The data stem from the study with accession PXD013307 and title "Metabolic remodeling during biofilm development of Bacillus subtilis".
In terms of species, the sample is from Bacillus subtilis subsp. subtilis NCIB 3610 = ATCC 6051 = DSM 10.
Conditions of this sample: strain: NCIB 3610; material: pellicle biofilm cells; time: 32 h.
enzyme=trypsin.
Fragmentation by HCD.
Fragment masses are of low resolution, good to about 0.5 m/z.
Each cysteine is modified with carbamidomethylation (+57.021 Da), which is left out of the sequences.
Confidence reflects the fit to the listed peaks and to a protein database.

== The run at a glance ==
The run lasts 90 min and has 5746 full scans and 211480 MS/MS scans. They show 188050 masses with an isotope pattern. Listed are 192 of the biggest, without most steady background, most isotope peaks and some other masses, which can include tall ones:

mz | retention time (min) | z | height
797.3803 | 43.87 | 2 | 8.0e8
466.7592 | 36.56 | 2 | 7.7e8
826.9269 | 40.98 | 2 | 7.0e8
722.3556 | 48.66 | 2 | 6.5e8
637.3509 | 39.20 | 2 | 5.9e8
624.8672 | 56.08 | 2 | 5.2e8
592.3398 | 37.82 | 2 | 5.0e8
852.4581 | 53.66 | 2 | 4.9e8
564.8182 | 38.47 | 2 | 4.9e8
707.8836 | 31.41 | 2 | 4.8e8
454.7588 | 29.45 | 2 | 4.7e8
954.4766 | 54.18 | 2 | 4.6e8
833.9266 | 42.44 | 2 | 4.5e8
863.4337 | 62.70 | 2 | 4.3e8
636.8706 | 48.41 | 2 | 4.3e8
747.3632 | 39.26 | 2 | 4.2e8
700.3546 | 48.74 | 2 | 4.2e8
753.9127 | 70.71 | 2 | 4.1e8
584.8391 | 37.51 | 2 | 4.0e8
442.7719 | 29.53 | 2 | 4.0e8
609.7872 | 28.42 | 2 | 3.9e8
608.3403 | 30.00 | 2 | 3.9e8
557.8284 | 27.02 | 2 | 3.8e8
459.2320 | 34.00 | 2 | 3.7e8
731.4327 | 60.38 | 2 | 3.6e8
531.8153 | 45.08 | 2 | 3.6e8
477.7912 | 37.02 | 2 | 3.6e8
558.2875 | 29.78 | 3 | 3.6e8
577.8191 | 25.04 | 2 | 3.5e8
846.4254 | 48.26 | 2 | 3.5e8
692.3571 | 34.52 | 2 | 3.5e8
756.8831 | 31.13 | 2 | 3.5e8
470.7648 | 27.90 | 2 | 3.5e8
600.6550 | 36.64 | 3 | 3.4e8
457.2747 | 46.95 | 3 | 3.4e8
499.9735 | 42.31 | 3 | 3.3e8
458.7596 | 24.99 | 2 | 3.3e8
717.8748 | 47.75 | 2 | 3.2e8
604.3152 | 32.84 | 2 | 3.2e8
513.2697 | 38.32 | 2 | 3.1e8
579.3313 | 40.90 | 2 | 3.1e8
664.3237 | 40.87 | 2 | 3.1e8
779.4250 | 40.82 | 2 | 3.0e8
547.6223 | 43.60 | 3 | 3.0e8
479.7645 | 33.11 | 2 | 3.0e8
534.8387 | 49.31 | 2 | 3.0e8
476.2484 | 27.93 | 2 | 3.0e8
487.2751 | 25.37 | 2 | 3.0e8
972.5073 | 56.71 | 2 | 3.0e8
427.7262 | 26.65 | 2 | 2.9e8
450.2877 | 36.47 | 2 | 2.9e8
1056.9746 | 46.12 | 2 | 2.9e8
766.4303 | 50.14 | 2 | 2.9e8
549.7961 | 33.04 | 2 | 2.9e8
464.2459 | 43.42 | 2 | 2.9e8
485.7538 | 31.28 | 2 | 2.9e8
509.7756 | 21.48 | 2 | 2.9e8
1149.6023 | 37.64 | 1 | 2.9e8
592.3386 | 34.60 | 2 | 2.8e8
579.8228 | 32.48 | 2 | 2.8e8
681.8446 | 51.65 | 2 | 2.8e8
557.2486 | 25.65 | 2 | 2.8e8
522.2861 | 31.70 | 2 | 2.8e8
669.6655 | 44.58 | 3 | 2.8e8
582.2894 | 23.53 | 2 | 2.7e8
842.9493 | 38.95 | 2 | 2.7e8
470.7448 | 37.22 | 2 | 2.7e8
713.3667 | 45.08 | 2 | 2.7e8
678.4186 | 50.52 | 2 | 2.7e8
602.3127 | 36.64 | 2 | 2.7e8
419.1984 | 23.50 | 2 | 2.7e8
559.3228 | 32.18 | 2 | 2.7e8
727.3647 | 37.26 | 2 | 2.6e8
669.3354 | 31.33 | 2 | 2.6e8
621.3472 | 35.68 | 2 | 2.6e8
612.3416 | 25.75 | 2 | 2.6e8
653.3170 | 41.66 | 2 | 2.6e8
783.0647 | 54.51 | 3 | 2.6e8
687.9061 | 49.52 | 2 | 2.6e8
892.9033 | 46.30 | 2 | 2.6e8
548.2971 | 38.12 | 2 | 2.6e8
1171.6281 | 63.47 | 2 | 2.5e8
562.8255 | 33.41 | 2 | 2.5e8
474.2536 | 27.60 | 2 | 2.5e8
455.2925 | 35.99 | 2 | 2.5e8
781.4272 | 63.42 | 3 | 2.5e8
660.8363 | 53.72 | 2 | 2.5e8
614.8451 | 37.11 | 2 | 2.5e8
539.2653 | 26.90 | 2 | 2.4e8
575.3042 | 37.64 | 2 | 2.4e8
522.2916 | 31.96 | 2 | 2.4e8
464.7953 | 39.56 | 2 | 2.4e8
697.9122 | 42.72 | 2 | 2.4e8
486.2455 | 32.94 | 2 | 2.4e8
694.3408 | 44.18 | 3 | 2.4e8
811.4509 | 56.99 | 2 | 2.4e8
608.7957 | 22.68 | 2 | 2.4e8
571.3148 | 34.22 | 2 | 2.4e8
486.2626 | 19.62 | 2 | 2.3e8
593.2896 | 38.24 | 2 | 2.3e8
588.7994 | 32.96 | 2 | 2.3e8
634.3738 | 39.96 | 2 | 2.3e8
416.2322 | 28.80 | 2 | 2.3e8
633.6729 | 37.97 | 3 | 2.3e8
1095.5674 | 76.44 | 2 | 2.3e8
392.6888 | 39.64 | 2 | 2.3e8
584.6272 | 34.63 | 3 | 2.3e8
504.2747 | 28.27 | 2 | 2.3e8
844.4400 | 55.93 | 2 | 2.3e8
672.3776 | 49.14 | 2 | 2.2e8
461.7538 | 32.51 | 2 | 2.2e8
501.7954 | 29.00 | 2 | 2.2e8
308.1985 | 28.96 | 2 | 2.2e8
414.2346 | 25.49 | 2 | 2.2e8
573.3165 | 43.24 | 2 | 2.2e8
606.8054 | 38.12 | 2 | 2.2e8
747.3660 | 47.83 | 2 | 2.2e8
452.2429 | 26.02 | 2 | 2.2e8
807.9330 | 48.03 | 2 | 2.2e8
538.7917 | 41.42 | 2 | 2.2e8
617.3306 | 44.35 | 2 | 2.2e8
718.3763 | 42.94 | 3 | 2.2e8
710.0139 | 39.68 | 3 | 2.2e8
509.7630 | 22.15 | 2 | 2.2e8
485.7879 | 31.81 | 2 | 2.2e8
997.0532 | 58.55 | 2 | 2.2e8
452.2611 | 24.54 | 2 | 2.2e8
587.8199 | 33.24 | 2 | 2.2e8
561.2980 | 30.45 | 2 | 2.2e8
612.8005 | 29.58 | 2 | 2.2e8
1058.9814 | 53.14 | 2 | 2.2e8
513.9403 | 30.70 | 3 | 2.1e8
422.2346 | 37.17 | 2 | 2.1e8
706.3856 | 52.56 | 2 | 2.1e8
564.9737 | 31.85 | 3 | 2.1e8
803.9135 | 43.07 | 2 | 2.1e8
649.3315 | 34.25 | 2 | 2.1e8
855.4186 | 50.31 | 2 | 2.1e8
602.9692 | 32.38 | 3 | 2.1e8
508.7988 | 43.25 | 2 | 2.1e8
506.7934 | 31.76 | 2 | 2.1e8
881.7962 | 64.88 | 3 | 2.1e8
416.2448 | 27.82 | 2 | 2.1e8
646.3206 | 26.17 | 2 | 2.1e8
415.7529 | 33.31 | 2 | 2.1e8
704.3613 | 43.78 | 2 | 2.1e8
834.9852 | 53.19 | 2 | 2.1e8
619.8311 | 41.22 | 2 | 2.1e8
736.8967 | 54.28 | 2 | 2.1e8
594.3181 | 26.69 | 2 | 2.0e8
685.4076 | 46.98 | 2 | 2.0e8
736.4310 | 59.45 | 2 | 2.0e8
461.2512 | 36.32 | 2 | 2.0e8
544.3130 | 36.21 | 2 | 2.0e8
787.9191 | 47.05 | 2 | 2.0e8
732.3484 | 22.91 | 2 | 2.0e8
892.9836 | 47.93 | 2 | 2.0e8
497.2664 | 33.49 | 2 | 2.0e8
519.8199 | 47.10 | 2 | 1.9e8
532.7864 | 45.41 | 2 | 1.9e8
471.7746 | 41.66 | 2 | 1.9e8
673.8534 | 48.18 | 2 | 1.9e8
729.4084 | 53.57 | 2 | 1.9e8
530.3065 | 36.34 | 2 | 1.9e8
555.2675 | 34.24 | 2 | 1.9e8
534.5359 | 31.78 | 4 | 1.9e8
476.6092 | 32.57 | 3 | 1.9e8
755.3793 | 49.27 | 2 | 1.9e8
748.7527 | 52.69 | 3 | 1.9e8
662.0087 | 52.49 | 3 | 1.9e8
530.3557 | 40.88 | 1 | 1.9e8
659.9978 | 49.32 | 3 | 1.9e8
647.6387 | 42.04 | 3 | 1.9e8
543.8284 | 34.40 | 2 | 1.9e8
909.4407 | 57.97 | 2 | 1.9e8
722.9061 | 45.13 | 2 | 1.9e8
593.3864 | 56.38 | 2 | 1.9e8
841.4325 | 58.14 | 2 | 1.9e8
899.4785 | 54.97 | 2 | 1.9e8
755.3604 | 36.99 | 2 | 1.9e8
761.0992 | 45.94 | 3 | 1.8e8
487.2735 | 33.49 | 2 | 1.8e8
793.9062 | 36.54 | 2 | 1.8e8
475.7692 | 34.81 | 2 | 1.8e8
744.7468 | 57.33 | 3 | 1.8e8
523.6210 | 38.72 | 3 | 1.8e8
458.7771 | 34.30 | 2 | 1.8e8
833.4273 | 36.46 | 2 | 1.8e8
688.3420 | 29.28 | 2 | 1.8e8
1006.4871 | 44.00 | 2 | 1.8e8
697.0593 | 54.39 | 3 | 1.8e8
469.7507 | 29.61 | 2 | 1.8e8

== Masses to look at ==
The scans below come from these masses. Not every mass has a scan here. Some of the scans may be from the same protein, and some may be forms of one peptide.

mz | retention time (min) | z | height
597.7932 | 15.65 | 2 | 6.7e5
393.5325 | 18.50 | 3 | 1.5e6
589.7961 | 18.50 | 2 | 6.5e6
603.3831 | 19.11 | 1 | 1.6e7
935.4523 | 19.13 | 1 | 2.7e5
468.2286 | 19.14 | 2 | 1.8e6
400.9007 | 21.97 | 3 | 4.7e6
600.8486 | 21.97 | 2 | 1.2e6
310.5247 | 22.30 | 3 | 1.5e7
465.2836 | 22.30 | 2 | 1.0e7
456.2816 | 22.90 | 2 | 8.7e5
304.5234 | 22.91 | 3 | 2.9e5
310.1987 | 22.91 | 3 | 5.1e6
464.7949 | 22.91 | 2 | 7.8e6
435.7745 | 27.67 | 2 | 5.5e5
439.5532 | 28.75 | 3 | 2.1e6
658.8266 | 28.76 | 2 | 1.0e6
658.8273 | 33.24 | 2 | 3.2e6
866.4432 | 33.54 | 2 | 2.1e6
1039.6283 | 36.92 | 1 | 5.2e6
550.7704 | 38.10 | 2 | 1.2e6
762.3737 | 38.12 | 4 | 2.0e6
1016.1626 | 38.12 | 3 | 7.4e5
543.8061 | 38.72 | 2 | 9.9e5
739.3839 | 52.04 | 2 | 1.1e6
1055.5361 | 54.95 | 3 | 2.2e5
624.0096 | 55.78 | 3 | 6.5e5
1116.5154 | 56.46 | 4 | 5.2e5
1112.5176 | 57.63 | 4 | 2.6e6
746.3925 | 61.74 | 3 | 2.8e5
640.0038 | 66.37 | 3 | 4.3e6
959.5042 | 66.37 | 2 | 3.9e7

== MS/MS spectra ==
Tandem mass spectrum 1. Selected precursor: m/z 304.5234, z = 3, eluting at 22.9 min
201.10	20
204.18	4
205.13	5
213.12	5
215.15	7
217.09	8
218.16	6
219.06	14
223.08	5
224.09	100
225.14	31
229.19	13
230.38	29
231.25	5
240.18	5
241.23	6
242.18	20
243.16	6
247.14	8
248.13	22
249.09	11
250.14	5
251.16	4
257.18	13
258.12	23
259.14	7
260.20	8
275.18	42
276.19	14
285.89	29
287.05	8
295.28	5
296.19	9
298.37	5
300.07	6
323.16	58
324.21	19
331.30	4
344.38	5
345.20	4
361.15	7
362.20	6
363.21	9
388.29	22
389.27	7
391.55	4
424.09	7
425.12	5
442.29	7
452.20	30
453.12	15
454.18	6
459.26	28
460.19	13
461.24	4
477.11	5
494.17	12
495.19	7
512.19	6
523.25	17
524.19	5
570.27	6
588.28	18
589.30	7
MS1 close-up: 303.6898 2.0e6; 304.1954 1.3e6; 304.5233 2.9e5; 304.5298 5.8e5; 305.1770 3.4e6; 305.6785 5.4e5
Ion assignments: 230.38 is y4 2+, 257.18 is y2-H2O, 258.12 is y2-NH3, 275.18 is y2, 296.19 is a3, 388.29 is y3, 389.27 is y3 13C, 459.26 is y4, 588.28 is y5, 589.30 is y5 13C
Possible sequences:
1. (pyro)-QLVEALKK | 99%

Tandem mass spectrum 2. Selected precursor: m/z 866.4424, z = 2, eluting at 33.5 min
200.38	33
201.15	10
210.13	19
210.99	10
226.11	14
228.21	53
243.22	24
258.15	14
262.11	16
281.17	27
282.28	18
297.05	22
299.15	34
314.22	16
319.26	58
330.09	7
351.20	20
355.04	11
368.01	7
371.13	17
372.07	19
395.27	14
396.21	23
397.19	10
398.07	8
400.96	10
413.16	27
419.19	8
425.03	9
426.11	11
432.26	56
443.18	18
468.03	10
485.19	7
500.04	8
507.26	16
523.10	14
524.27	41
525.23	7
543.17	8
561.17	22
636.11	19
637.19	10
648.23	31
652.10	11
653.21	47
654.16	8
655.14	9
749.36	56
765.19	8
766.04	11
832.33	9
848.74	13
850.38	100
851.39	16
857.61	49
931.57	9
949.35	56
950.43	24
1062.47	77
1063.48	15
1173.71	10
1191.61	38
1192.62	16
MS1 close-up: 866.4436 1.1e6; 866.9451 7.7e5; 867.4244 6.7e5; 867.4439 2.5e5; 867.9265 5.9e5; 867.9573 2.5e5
Ion assignments: 210.13 is b2-H2O, 228.21 is b2, 262.11 is y2, 281.17 is b3-H2O, 299.15 is b3, 319.26 is y3, 395.27 is b4-H2O, 396.21 is b4-NH3, 413.16 is b4, 432.26 is y4, 523.10 is b5-H2O or y10-H2O 2+, 524.27 is b5-NH3, 525.23 is b5-NH3 13C, 543.17 is y5-H2O, 561.17 is y5, 648.23 is y6, 653.21 is b6-NH3, 654.16 is b6-NH3 13C, 749.36 is y7, 832.33 is y8-H2O, 850.38 is y8, 851.39 is y8 13C, 857.61 is precursor-H2O 2+, 949.35 is y9, 950.43 is y9 13C, 1062.47 is y10, 1063.48 is y10 13C, 1191.61 is y11, 1192.62 is y11 13C
Possible sequences:
1. QVANQELVTTSELGDK | 99%

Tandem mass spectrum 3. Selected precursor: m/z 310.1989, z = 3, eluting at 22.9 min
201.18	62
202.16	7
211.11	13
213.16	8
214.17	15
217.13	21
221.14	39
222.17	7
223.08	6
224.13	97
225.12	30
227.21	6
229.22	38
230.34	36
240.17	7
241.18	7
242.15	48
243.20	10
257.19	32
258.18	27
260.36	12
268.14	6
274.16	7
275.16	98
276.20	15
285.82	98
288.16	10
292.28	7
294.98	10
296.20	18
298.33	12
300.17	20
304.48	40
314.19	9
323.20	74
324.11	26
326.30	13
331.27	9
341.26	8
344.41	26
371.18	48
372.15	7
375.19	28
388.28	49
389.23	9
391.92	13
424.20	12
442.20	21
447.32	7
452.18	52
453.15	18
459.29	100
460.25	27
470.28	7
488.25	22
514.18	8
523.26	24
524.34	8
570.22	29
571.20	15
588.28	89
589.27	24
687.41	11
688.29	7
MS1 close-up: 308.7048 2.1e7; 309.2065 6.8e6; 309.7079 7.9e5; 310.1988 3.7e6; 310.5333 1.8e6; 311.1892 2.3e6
Compared with scan 1, the neutral mass is about 17.03 Da heavier. The peaks in common include scan 1's y2, y3, y4 and y5.
Ion assignments: 214.17 is a2, 242.15 is b2, 257.19 is y2-H2O, 275.16 is y2, 294.98 is y5 2+, 304.48 is precursor-H2O 3+, 323.20 is b3-H2O, 341.26 is b3, 344.41 is y6 2+, 388.28 is y3, 389.23 is y3 13C, 391.92 is b7 2+ or y7-H2O 2+, 459.29 is y4, 460.25 is y4 13C, 470.28 is b4, 523.26 is b5-H2O, 524.34 is b5-H2O 13C, 588.28 is y5, 589.27 is y5 13C, 687.41 is y6
Possible sequences:
1. QLVEALKK | 99%

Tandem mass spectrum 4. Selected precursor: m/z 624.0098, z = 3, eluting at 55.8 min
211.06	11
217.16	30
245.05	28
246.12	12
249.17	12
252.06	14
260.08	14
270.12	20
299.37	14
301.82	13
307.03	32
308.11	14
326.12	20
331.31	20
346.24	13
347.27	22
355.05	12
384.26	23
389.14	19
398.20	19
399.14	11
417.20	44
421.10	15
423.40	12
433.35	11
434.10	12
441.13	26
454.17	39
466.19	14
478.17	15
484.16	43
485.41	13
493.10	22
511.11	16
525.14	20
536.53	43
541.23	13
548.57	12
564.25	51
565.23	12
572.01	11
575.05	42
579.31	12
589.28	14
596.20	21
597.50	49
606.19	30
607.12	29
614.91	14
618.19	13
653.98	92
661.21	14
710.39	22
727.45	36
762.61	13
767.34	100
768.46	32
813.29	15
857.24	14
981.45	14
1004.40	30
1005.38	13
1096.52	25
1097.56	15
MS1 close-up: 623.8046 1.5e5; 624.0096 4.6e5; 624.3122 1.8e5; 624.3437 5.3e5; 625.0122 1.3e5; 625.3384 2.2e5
Ion assignments: 217.16 is a2, 245.05 is b2, 260.08 is y2, 299.37 is y5 2+, 346.24 is b3, 347.27 is y3, 384.26 is y7 2+, 389.14 is a4, 417.20 is b4, 466.19 is y4-H2O, 484.16 is y4, 564.25 is b5, 565.23 is b5 13C, 575.05 is y16 3+, 579.31 is y5-H2O, 597.50 is y5, 618.19 is precursor-H2O 3+, 653.98 is y12 2+, 661.21 is b6, 710.39 is y6, 727.45 is y13 2+, 767.34 is y7, 768.46 is y7 13C, 813.29 is y15 2+, 981.45 is y9, 1004.40 is b9, 1005.38 is b9 13C, 1096.52 is y10, 1097.56 is y10 13C
Possible sequences:
1. FPTAFPIDDVGLIHSIK | 99%

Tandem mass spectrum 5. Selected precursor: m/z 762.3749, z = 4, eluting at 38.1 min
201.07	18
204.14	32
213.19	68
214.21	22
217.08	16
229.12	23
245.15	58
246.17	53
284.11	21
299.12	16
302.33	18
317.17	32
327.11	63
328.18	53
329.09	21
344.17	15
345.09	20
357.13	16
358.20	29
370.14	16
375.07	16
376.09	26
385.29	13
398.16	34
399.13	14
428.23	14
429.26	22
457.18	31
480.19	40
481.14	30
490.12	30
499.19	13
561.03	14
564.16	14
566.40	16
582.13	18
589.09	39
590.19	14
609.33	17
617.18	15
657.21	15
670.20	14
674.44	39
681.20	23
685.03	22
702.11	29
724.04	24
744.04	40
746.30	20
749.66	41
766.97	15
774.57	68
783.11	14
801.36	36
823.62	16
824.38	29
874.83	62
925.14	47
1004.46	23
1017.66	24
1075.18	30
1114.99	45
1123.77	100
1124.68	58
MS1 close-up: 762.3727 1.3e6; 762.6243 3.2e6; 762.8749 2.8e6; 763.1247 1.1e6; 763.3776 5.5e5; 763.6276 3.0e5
Ion assignments: 204.14 is y2, 213.19 is b2, 317.17 is y3, 457.18 is b4, 480.19 is y4, 609.33 is y5, 617.18 is y16 3+, 674.44 is y11 2+, 724.04 is y12 2+, 746.30 is y6, 749.66 is y20 3+, 774.57 is y13 2+, 801.36 is b7, 824.38 is y14 2+, 874.83 is y15 2+, 925.14 is y16 2+, 1004.46 is y8, 1017.66 is y18 2+, 1075.18 is y19 2+, 1123.77 is y20 2+
Possible sequences:
1. VLDEMNVPDNATTVTVTNKEEHEYLGK | 99%

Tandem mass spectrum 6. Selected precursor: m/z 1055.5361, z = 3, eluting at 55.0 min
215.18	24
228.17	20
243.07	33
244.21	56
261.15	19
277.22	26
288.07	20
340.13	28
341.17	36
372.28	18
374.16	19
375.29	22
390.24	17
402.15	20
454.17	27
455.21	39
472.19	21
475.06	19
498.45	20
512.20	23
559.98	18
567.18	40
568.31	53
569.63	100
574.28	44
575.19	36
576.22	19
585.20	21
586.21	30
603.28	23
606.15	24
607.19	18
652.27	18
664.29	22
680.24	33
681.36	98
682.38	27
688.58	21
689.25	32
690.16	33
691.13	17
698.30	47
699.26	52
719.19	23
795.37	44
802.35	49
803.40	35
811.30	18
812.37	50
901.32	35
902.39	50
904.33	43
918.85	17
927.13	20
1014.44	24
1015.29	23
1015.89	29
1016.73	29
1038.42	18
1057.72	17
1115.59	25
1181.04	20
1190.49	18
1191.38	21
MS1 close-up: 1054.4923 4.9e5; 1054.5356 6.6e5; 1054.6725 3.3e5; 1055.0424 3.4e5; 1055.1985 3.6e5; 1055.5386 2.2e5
Ion assignments: 228.17 is y2-H2O, 374.16 is y4, 512.20 is b10 2+, 606.15 is y6, 698.30 is b14 2+, 719.19 is y7, 904.33 is y9, 927.13 is b18 2+, 1014.44 is y19 2+, 1190.49 is y22 2+
Possible sequences:
1. KGSGLNVETHNISGITDEMYLNALMTAGVK as its M+1 isotope | 70%
2. KGSGLNVETHN(deam)ISGITDEMYLNALMTAGVK | 5%
Deamidation and a 13C precursor both add about 1 Da.

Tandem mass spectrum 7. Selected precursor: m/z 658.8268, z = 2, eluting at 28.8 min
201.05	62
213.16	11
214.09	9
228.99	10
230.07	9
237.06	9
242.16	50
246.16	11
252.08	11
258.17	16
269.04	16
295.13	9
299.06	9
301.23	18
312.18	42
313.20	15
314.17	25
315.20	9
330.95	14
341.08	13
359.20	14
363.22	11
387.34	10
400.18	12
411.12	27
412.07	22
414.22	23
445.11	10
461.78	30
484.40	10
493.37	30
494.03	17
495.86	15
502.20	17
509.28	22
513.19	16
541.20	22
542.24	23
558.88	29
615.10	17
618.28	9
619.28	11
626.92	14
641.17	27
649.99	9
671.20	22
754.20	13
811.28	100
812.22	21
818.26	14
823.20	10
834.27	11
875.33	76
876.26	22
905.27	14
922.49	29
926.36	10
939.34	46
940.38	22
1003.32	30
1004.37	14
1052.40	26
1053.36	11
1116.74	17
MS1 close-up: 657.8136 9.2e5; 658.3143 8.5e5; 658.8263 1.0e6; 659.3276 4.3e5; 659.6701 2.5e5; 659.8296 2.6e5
Ion assignments: 201.05 is b2, 295.13 is y2-NH3, 312.18 is y2, 314.17 is b3, 411.12 is y3, 414.22 is a4, 493.37 is y8-H2O 2+, 502.20 is y8 2+, 542.24 is y4, 558.88 is y9 2+, 618.28 is a6, 649.99 is precursor-H2O 2+, 671.20 is y5, 818.26 is y6, 875.33 is y7, 876.26 is y7 13C, 1003.32 is y8, 1004.37 is y8 13C
Possible sequences:
1. SLLQGM(ox)EMVHR | 98%

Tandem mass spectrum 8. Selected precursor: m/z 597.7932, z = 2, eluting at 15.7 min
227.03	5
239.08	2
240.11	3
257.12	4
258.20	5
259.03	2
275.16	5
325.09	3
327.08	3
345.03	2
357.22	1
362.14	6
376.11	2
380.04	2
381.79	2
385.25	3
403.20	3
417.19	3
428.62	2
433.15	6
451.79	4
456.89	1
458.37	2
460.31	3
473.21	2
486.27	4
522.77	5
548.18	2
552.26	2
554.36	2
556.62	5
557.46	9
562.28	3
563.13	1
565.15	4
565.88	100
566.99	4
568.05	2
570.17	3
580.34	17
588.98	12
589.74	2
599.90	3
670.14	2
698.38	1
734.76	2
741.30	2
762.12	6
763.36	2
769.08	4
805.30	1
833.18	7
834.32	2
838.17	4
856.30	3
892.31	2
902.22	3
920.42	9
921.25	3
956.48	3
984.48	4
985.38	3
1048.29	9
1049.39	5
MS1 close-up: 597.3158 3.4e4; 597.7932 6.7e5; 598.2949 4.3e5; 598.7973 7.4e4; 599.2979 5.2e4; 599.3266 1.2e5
Ion assignments: 227.03 is b2-NH3, 257.12 is y2-H2O, 275.16 is y2, 362.14 is y3, 433.15 is y4, 486.27 is b4, 562.28 is y5, 588.98 is precursor-H2O 2+, 833.18 is b7, 834.32 is b7 13C, 838.17 is y7, 892.31 is a8, 902.22 is b8-H2O, 920.42 is b8, 921.25 is b8 13C, 1048.29 is b9, 1049.39 is b9 13C
Possible sequences:
1. SRLEM(ox)EASQK | 99%

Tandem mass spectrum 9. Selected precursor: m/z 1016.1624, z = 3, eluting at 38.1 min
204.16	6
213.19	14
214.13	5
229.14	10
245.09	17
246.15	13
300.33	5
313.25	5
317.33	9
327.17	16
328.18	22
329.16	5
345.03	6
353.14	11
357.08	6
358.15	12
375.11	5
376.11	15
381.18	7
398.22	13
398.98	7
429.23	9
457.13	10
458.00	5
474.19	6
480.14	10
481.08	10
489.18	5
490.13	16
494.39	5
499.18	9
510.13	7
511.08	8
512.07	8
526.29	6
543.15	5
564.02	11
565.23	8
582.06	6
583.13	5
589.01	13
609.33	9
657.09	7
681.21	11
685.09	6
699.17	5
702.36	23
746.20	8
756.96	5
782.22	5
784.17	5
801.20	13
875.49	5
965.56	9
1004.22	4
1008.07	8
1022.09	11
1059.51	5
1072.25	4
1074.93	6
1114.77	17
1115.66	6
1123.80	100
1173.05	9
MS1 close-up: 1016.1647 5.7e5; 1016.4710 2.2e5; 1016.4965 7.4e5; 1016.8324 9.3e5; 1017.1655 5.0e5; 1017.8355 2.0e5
The same neutral mass as scan 5, at another charge and at about the same time. Recurring here: that scan's b2, b4, y2, y3, y4, y5, y19 2+ and y20 2+.
Ion assignments: 204.16 is y2, 213.19 is b2, 317.33 is y3, 328.18 is b3, 457.13 is b4, 480.14 is y4, 609.33 is y5, 702.36 is b6, 801.20 is b15 2+ or b7, 875.49 is y7, 1022.09 is b19 2+, 1074.93 is y19 2+, 1123.80 is y20 2+, 1173.05 is y21 2+
Possible sequences:
1. VLDEMNVPDNATTVTVTNKEEHEYLGK | 99%

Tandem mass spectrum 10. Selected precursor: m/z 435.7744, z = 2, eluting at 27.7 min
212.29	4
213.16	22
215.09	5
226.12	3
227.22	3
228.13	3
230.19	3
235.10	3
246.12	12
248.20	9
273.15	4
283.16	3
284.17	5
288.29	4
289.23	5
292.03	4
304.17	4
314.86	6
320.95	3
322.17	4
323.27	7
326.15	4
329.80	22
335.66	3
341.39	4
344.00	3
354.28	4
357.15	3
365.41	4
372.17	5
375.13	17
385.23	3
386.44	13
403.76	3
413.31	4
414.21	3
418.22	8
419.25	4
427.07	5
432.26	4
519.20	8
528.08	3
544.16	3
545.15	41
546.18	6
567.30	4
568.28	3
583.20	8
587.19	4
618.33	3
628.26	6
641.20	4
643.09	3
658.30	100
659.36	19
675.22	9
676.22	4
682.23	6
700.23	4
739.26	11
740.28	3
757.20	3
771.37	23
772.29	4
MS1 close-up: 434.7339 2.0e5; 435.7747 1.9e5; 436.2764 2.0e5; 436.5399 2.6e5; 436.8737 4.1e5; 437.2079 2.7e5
Ion assignments: 213.16 is b2, 284.17 is b3, 329.80 is y6 2+, 386.44 is y7 2+, 583.20 is b6, 587.19 is y5, 658.30 is y6, 659.36 is y6 13C, 771.37 is y7, 772.29 is y7 13C
Possible sequences:
1. VIAIGEIR | 90%

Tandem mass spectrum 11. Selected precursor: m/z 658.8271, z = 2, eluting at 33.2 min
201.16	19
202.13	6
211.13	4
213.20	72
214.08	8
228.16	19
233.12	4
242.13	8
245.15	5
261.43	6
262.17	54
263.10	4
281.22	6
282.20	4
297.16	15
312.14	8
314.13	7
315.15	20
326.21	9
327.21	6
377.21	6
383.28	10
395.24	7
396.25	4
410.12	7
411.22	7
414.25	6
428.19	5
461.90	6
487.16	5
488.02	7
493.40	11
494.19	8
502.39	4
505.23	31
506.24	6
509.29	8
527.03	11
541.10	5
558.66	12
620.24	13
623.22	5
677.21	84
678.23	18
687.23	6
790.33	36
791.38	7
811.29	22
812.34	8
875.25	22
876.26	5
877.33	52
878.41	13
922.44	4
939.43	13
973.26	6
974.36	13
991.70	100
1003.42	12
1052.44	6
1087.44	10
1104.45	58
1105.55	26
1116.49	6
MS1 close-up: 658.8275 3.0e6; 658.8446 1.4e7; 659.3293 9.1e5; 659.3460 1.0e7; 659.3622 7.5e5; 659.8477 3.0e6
Same precursor as scan 7, but 4 min later. A modification may sit on another residue here, which would move the fragments between the two sites. The peaks in common include that scan's b2, b3, y2, y3, y7, y8 and y8 2+.
Ion assignments: 201.16 is b2, 312.14 is y2, 314.13 is b3, 411.22 is y3, 414.25 is a4, 493.40 is y8-H2O 2+, 502.39 is y8 2+, 687.23 is y5, 875.25 is y7, 876.26 is y7 13C, 1003.42 is y8, 1116.49 is y9
Possible sequences:
1. SLLQGMEM(ox)VHR | 55%
2. SLLQGM(ox)EMVHR | 35%
The doubt is over which residue is modified.

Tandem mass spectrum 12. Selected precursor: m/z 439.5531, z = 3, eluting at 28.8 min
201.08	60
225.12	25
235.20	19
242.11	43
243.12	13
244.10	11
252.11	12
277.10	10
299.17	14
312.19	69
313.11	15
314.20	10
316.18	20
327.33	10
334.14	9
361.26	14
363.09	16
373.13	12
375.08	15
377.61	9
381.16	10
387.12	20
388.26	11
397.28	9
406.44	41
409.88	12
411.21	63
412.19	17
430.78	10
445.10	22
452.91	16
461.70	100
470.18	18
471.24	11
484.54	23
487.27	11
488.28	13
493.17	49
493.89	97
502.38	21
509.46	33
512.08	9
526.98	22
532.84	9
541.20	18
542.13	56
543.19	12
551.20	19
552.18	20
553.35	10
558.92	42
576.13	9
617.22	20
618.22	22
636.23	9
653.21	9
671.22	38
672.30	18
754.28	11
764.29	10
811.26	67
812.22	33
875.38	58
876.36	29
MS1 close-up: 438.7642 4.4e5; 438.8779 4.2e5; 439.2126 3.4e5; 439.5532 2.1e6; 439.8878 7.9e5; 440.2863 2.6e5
The same neutral mass as scan 7, at another charge and at about the same time. Recurring here: scan 7's b2, y2, y3, y4, y5, y7, y8 2+ and y9 2+.
Ion assignments: 201.08 is b2, 312.19 is y2, 409.88 is y6 2+, 411.21 is y3, 412.19 is y3 13C, 502.38 is y8 2+, 542.13 is y4, 543.19 is y4 13C, 558.92 is y9 2+, 671.22 is y5, 672.30 is y5 13C, 875.38 is y7, 876.36 is y7 13C
Possible sequences:
1. SLLQGM(ox)EMVHR | 98%

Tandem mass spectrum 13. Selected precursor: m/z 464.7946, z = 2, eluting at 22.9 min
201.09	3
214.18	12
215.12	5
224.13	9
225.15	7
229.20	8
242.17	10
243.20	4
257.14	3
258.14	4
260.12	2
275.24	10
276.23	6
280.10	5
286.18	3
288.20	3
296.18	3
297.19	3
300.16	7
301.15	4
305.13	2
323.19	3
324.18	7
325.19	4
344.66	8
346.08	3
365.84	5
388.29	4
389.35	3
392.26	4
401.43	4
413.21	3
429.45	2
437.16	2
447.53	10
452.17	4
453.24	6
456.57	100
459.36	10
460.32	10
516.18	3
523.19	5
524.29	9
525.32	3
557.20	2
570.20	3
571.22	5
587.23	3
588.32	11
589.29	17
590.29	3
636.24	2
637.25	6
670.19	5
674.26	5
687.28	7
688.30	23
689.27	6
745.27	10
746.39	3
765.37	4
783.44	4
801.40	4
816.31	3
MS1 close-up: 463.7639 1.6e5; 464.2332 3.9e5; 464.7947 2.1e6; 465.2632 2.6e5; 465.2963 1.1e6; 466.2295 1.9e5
Same neutral mass as scan 3, at another charge and at about the same time. Recurring here: scan 3's b2, y2, y3, y4 and y5.
Ion assignments: 214.18 is a2, 224.13 is b2-H2O, 242.17 is b2, 275.24 is y2, 323.19 is b3-H2O, 324.18 is b3-NH3, 388.29 is y3, 452.17 is b4-H2O, 453.24 is b4-NH3, 459.36 is y4, 524.29 is b5-NH3, 525.32 is b5-NH3 13C, 588.32 is y5
Possible sequences:
1. QLVEALKK | 99%

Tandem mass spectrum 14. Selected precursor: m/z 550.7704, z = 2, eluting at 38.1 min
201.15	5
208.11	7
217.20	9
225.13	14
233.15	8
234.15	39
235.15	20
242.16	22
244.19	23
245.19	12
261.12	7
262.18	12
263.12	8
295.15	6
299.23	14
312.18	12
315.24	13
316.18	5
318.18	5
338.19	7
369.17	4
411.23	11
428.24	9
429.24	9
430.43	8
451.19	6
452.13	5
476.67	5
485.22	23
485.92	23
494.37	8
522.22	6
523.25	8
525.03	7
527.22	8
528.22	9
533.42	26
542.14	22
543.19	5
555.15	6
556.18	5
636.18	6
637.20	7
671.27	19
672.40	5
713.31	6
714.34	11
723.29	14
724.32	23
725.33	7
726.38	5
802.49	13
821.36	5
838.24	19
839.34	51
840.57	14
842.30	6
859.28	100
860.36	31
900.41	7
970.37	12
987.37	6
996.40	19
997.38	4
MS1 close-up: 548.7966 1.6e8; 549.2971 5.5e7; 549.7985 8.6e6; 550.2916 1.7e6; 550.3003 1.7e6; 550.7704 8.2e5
Against scan 12, the neutral mass is about 216.11 Da lighter. Recurring here: scan 12's y2, y3 and y5.
Ion assignments: 225.13 is b2-NH3, 242.16 is b2, 295.15 is y2-NH3, 299.23 is b3, 312.18 is y2, 411.23 is y3, 494.37 is y8 2+, 671.27 is y5, 802.49 is y6, 842.30 is y7-NH3, 859.28 is y7, 860.36 is y7 13C, 970.37 is y8-NH3, 987.37 is y8
Possible sequences:
1. LQGMEMVHR | 99%

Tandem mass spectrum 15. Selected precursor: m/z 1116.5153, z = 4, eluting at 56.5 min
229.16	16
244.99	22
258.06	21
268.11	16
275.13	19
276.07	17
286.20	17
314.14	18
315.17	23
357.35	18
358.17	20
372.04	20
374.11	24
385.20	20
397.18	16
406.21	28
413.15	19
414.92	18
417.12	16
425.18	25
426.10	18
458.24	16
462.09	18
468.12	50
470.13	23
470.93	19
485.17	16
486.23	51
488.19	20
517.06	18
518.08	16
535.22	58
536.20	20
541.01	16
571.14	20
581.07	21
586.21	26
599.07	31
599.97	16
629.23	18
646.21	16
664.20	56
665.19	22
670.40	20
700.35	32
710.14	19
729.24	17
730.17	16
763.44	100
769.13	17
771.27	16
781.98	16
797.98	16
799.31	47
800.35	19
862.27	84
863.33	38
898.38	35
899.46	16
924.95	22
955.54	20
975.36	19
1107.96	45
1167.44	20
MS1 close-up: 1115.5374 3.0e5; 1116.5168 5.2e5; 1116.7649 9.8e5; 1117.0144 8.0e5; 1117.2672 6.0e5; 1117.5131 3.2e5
Ion assignments: 258.06 is a3 or y2-NH3, 268.11 is b3-H2O or y4 2+, 275.13 is y2, 286.20 is b3, 397.18 is b4-H2O, 406.21 is y3, 414.92 is b4, 468.12 is b5-H2O, 486.23 is b5, 535.22 is y4, 536.20 is y4 13C, 599.07 is b6, 599.97 is b6 13C, 646.21 is y5-H2O, 664.20 is y5, 665.19 is y5 13C, 763.44 is y6, 799.31 is b8, 800.35 is b8 13C, 862.27 is y7, 863.33 is y7 13C, 898.38 is b9, 899.46 is b9 13C, 955.54 is b10, 975.36 is y8
Possible sequences:
1. EGVEAIEAVGQEFDPNLHQAVM(ox)QAEDENYGSNIVVEEMQK | 90%

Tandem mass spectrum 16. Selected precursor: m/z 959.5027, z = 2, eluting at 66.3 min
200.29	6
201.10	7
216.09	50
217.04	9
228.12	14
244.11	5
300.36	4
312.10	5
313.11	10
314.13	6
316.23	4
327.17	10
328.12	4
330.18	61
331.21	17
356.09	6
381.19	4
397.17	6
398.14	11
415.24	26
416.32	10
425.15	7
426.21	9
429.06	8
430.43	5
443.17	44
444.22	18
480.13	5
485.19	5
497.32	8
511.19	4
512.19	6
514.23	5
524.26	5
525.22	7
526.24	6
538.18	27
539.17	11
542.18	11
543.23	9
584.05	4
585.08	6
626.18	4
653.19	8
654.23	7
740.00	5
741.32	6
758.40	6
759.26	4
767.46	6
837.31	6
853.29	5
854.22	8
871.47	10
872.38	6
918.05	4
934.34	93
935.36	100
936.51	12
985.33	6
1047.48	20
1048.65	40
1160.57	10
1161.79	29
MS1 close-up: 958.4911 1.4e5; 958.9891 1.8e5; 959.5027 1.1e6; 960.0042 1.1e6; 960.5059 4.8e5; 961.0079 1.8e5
Ion assignments: 216.09 is b2, 312.10 is b3-H2O, 313.11 is b3-NH3, 330.18 is b3, 415.24 is a4, 425.15 is b4-H2O, 426.21 is b4-NH3, 443.17 is b4, 444.22 is b4 13C, 514.23 is a5, 525.22 is b5-NH3, 538.18 is y4, 539.17 is y4 13C, 542.18 is b5, 626.18 is b6-NH3, 653.19 is y5, 741.32 is b7-NH3, 758.40 is b7, 837.31 is y7, 871.47 is b8, 872.38 is b8 13C, 934.34 is y8, 1047.48 is y9, 1160.57 is y10
Possible sequences:
1. SQNIVTDLLPALDSFER | 99%

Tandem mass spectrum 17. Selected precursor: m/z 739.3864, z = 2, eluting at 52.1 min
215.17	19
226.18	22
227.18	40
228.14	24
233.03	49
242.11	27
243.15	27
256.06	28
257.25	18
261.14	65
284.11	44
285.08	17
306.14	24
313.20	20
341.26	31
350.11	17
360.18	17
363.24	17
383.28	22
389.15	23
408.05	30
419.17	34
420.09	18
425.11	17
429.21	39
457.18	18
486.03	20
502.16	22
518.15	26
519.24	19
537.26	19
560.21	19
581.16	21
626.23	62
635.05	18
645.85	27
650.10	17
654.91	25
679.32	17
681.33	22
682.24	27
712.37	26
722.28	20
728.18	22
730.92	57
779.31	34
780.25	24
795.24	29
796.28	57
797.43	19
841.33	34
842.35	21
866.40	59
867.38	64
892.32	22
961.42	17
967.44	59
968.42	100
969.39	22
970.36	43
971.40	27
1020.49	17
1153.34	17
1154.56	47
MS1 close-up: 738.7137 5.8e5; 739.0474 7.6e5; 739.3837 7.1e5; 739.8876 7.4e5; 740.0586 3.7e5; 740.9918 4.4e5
Ion assignments: 306.14 is y2, 419.17 is y3, 518.15 is y4, 626.23 is y10 2+, 681.33 is y5, 779.31 is b8-H2O, 795.24 is y6, 866.40 is y7, 967.44 is y8, 1153.34 is y9, 1154.56 is b11-H2O
Possible sequences:
1. GIGPWTANYVLMR | 99%

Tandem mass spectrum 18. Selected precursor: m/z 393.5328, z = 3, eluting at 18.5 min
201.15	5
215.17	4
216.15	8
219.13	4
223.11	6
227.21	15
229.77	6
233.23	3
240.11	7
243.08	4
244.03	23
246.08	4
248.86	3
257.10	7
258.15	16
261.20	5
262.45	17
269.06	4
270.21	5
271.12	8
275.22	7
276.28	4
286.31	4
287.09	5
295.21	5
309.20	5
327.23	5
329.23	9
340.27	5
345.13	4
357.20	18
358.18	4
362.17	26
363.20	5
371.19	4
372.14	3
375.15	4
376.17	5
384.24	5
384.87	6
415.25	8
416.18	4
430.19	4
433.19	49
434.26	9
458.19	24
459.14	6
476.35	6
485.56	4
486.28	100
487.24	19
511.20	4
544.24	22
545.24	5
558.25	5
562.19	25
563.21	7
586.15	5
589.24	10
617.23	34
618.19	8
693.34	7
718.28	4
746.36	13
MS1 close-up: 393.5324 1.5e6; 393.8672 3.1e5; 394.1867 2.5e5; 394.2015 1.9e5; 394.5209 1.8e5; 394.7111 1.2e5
Relative to scan 8, this peptide measures about 16.00 Da lighter. Recurring here: scan 8's b4, y2, y3, y4 and y5.
Ion assignments: 216.15 is a2, 244.03 is b2, 257.10 is y2-H2O, 258.15 is y2-NH3, 275.22 is y2, 329.23 is a3, 357.20 is b3, 358.18 is b3 13C, 362.17 is y3, 363.20 is y3 13C, 415.25 is y4-H2O, 433.19 is y4, 434.26 is y4 13C, 458.19 is a4, 486.28 is b4, 487.24 is b4 13C, 544.24 is y5-H2O, 562.19 is y5, 563.21 is y5 13C, 617.23 is b5, 618.19 is b5 13C, 693.34 is y6, 746.36 is b6
Possible sequences:
1. SRLEMEASQK | 99%

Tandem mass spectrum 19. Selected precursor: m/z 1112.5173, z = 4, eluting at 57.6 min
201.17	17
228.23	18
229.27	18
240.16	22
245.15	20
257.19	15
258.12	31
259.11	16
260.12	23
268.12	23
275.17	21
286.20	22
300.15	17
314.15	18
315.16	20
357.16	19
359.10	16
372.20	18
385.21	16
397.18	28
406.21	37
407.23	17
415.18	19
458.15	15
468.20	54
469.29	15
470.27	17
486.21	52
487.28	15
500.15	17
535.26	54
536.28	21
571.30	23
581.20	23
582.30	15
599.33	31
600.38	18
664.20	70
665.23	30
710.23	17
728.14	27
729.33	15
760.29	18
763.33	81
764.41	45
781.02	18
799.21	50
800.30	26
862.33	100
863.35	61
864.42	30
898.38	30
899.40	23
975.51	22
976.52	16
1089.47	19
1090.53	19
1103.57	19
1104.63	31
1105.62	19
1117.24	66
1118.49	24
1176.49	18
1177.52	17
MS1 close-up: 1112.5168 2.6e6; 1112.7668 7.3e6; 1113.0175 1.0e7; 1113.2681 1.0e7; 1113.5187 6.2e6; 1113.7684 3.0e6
Compared with scan 15, the neutral mass is about 15.99 Da lighter. Recurring here: that scan's b9, y2, y3, y4, y5, y6, y7 and y8.
Ion assignments: 257.19 is y2-H2O, 258.12 is a3, 268.12 is b3-H2O or y4 2+, 275.17 is y2, 286.20 is b3, 397.18 is b4-H2O, 406.21 is y3, 415.18 is b4, 458.15 is a5, 468.20 is b5-H2O, 469.29 is b5-H2O 13C, 486.21 is b5, 487.28 is b5 13C, 535.26 is y4, 536.28 is y4 13C, 571.30 is a6, 581.20 is b6-H2O, 599.33 is b6, 664.20 is y5, 665.23 is y5 13C, 710.23 is b7-H2O, 728.14 is b7, 729.33 is b7 13C, 763.33 is y6, 764.41 is y6 13C, 799.21 is b8, 800.30 is b8 13C, 862.33 is y7, 863.35 is y7 13C, 898.38 is b9, 975.51 is y8, 976.52 is y8 13C, 1089.47 is y9, 1117.24 is b21 2+, 1176.49 is y10, 1177.52 is y10 13C
Possible sequences:
1. EGVEAIEAVGQEFDPNLHQAVMQAEDENYGSNIVVEEMQK | 90%

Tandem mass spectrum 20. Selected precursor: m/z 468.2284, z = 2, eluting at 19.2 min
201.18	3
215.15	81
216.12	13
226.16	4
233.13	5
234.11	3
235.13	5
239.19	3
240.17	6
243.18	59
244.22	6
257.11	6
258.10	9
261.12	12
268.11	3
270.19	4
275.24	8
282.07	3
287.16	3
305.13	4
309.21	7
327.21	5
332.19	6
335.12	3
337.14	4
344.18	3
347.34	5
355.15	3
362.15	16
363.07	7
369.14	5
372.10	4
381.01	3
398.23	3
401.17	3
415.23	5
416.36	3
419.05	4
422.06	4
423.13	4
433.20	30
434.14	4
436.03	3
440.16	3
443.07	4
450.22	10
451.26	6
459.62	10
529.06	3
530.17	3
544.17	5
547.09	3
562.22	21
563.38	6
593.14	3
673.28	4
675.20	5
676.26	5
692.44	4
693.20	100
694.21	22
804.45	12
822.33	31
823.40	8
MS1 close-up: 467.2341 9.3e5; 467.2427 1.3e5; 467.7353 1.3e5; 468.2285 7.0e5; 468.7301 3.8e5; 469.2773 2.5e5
Compared with scan 18, the neutral mass is about 243.13 Da lighter. Recurring here: scan 18's y2, y3, y4, y5 and y6. Moved by the same mass: scan 18's b4 to 243.18 (b2 here).
Ion assignments: 215.15 is a2, 243.18 is b2, 257.11 is y2-H2O, 258.10 is y2-NH3, 275.24 is y2, 344.18 is y3-H2O, 362.15 is y3, 415.23 is y4-H2O, 433.20 is y4, 434.14 is y4 13C, 562.22 is y5, 563.38 is y5 13C, 693.20 is y6, 694.21 is y6 13C, 822.33 is y7, 823.40 is y7 13C
Possible sequences:
1. LEMEASQK | 99%

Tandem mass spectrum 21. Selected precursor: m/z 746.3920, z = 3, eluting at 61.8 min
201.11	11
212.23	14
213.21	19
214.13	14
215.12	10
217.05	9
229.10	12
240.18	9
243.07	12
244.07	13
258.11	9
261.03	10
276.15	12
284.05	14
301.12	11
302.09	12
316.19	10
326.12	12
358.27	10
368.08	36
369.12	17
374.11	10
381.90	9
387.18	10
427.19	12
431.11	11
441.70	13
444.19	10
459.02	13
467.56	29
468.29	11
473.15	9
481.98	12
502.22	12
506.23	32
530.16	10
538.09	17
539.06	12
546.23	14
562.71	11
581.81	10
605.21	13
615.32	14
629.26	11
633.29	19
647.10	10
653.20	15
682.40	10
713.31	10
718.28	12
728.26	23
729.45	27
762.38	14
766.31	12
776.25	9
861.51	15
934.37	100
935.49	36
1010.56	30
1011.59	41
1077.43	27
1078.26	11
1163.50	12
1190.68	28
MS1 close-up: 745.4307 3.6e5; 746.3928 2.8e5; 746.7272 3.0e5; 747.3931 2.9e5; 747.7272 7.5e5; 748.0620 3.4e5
Compared with scan 16, this peptide measures about 319.16 Da heavier. Recurring here: that scan's y4, y5 and y8. Shifted by that mass: that scan's b4 to 762.38 (b6 here), b5 to 861.51 (b7 here), b7 to 1077.43 (b9 here), b8 to 1190.68 (b10 here).
Ion assignments: 302.09 is b2-H2O, 381.90 is b6 2+, 481.98 is b8 2+, 538.09 is y4, 653.20 is y5, 762.38 is b6, 766.31 is y6, 861.51 is b7, 934.37 is y8, 935.49 is y8 13C, 1077.43 is b9, 1078.26 is b9 13C, 1190.68 is b10
Possible sequences:
1. YRSQNIVTDLLPALDSFER | 99%

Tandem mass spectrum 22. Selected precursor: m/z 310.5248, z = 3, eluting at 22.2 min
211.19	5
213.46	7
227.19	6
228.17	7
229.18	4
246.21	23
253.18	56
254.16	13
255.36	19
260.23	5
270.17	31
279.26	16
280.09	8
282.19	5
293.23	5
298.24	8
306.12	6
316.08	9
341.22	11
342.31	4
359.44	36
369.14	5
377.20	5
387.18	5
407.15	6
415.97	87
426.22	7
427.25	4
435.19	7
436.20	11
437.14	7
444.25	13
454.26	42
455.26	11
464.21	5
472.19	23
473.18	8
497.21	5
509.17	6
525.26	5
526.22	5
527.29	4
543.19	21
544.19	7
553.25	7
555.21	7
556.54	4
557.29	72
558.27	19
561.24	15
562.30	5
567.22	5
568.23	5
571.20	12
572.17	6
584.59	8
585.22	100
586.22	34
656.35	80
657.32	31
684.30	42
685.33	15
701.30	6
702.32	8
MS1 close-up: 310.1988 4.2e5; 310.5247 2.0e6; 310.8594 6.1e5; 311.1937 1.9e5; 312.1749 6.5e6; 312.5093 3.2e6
Ion assignments: 246.21 is y2, 341.22 is a3, 359.44 is y6 2+, 369.14 is b3, 377.20 is y3, 415.97 is y7 2+, 464.21 is y4, 553.25 is b5, 561.24 is y5, 562.30 is y5 13C, 684.30 is b6, 685.33 is b6 13C
Possible sequences:
1. VIRPSMVK | 99%

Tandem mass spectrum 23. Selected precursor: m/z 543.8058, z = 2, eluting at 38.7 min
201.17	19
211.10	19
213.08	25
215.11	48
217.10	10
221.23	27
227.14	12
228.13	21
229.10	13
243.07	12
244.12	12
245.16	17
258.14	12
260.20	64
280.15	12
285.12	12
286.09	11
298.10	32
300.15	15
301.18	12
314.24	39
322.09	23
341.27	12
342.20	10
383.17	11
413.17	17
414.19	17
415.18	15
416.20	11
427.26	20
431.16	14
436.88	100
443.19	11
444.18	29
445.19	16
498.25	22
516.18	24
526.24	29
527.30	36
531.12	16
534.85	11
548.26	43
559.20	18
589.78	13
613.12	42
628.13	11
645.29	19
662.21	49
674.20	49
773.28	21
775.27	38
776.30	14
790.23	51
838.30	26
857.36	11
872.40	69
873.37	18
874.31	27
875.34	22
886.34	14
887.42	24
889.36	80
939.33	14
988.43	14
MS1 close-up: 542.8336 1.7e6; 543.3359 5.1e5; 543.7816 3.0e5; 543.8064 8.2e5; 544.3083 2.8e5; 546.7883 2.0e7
Ion assignments: 215.11 is b2, 243.07 is y2-NH3, 260.20 is y2, 280.15 is y5 2+, 413.17 is b4, 436.88 is y8 2+, 534.85 is precursor-H2O 2+, 559.20 is y5, 674.20 is y6, 775.27 is y7, 776.30 is y7 13C, 872.40 is y8, 873.37 is y8 13C
Possible sequences:
1. LTPTDLADIK | 95%

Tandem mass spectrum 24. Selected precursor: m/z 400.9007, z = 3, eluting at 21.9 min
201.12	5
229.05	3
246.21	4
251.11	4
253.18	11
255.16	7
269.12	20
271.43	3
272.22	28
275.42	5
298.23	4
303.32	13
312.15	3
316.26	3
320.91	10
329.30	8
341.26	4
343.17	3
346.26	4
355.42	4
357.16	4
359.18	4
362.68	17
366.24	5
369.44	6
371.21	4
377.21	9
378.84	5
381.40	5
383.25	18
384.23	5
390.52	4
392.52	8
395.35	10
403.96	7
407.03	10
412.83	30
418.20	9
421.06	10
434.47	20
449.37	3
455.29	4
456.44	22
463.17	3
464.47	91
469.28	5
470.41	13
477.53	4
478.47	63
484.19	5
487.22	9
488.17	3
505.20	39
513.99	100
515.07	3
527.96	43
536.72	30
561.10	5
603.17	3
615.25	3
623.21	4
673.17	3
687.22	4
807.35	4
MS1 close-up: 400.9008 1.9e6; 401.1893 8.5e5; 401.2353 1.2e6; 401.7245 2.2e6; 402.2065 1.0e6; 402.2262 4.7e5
Compared with scan 22, this peptide measures about 271.13 Da heavier. Recurring here: that scan's y2, y3 and y4.
Ion assignments: 246.21 is y2, 272.22 is b2, 320.91 is b5 2+, 362.68 is y9 3+, 371.21 is b3, 377.21 is y3, 395.35 is precursor-H2O 3+, 407.03 is y7-H2O 2+, 412.83 is b7 2+, 456.44 is y8-H2O 2+ or a4, 464.47 is y4, 478.47 is b8 2+, 527.96 is b9 2+
Possible sequences:
1. DRVIRPSMVK | 99%

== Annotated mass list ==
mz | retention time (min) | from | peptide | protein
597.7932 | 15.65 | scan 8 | SRLEM(ox)EASQK | grpE
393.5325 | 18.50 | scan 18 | SRLEMEASQK | grpE
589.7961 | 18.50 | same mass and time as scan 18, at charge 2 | SRLEMEASQK | grpE
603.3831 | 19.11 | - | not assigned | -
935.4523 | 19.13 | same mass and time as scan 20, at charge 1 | LEMEASQK | grpE
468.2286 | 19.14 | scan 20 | LEMEASQK | grpE
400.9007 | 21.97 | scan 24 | DRVIRPSMVK | grpE
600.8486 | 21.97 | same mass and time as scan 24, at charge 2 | DRVIRPSMVK | grpE
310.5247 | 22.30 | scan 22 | VIRPSMVK | grpE
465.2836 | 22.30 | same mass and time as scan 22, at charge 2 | VIRPSMVK | grpE
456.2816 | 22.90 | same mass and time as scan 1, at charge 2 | (pyro)-QLVEALKK | grpE
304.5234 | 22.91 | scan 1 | (pyro)-QLVEALKK | grpE
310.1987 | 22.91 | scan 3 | QLVEALKK | grpE
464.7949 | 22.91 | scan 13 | QLVEALKK | grpE
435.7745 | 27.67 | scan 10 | VIAIGEIR | alkA
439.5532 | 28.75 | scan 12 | SLLQGM(ox)EMVHR | grpE
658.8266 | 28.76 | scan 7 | SLLQGM(ox)EMVHR | grpE
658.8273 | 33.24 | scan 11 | SLLQGMEM(ox)VHR (site uncertain) | grpE
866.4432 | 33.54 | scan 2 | QVANQELVTTSELGDK | ypuA
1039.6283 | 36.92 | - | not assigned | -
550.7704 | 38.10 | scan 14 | LQGMEMVHR | grpE
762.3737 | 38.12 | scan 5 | VLDEMNVPDNATTVTVTNKEEHEYLGK | ypuA
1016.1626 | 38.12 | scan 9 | VLDEMNVPDNATTVTVTNKEEHEYLGK | ypuA
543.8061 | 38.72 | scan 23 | LTPTDLADIK | alkA
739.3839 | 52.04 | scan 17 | GIGPWTANYVLMR | alkA
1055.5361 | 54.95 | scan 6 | KGSGLNVETHNISGITDEMYLNALMTAGVK as its M+1 isotope (uncertain) | ypuA, if the peptide is right
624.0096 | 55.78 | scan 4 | FPTAFPIDDVGLIHSIK | alkA
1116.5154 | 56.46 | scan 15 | EGVEAIEAVGQEFDPNLHQAVM(ox)QAEDENYGSNIVVEEMQK | grpE
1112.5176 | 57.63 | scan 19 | EGVEAIEAVGQEFDPNLHQAVMQAEDENYGSNIVVEEMQK | grpE
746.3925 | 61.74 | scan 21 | YRSQNIVTDLLPALDSFER | grpE
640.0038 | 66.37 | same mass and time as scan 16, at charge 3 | SQNIVTDLLPALDSFER | grpE
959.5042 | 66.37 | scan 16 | SQNIVTDLLPALDSFER | grpE

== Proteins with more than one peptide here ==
- Scans 1, 3, 7, 8, 11, 12, 13, 14, 15, 16, 18, 19, 20, 21, 22 and 24: 10 peptides of Protein GrpE (grpE, P15874). These scans cover residues 70-98, 111-169 and 175-184 of its 187 residues.
- Scans 2, 5 and 9: 2 peptides of Uncharacterized protein YpuA (ypuA, P31847). These scans cover residues 47-73 and 163-178 of its 290 residues. Scan 6 may belong here too.
- Scans 4, 10, 17 and 23: 4 peptides of DNA-3-methyladenine glycosylase (alkA, P37878). These scans cover residues 46-53, 182-191, 234-246 and 250-266 of its 303 residues.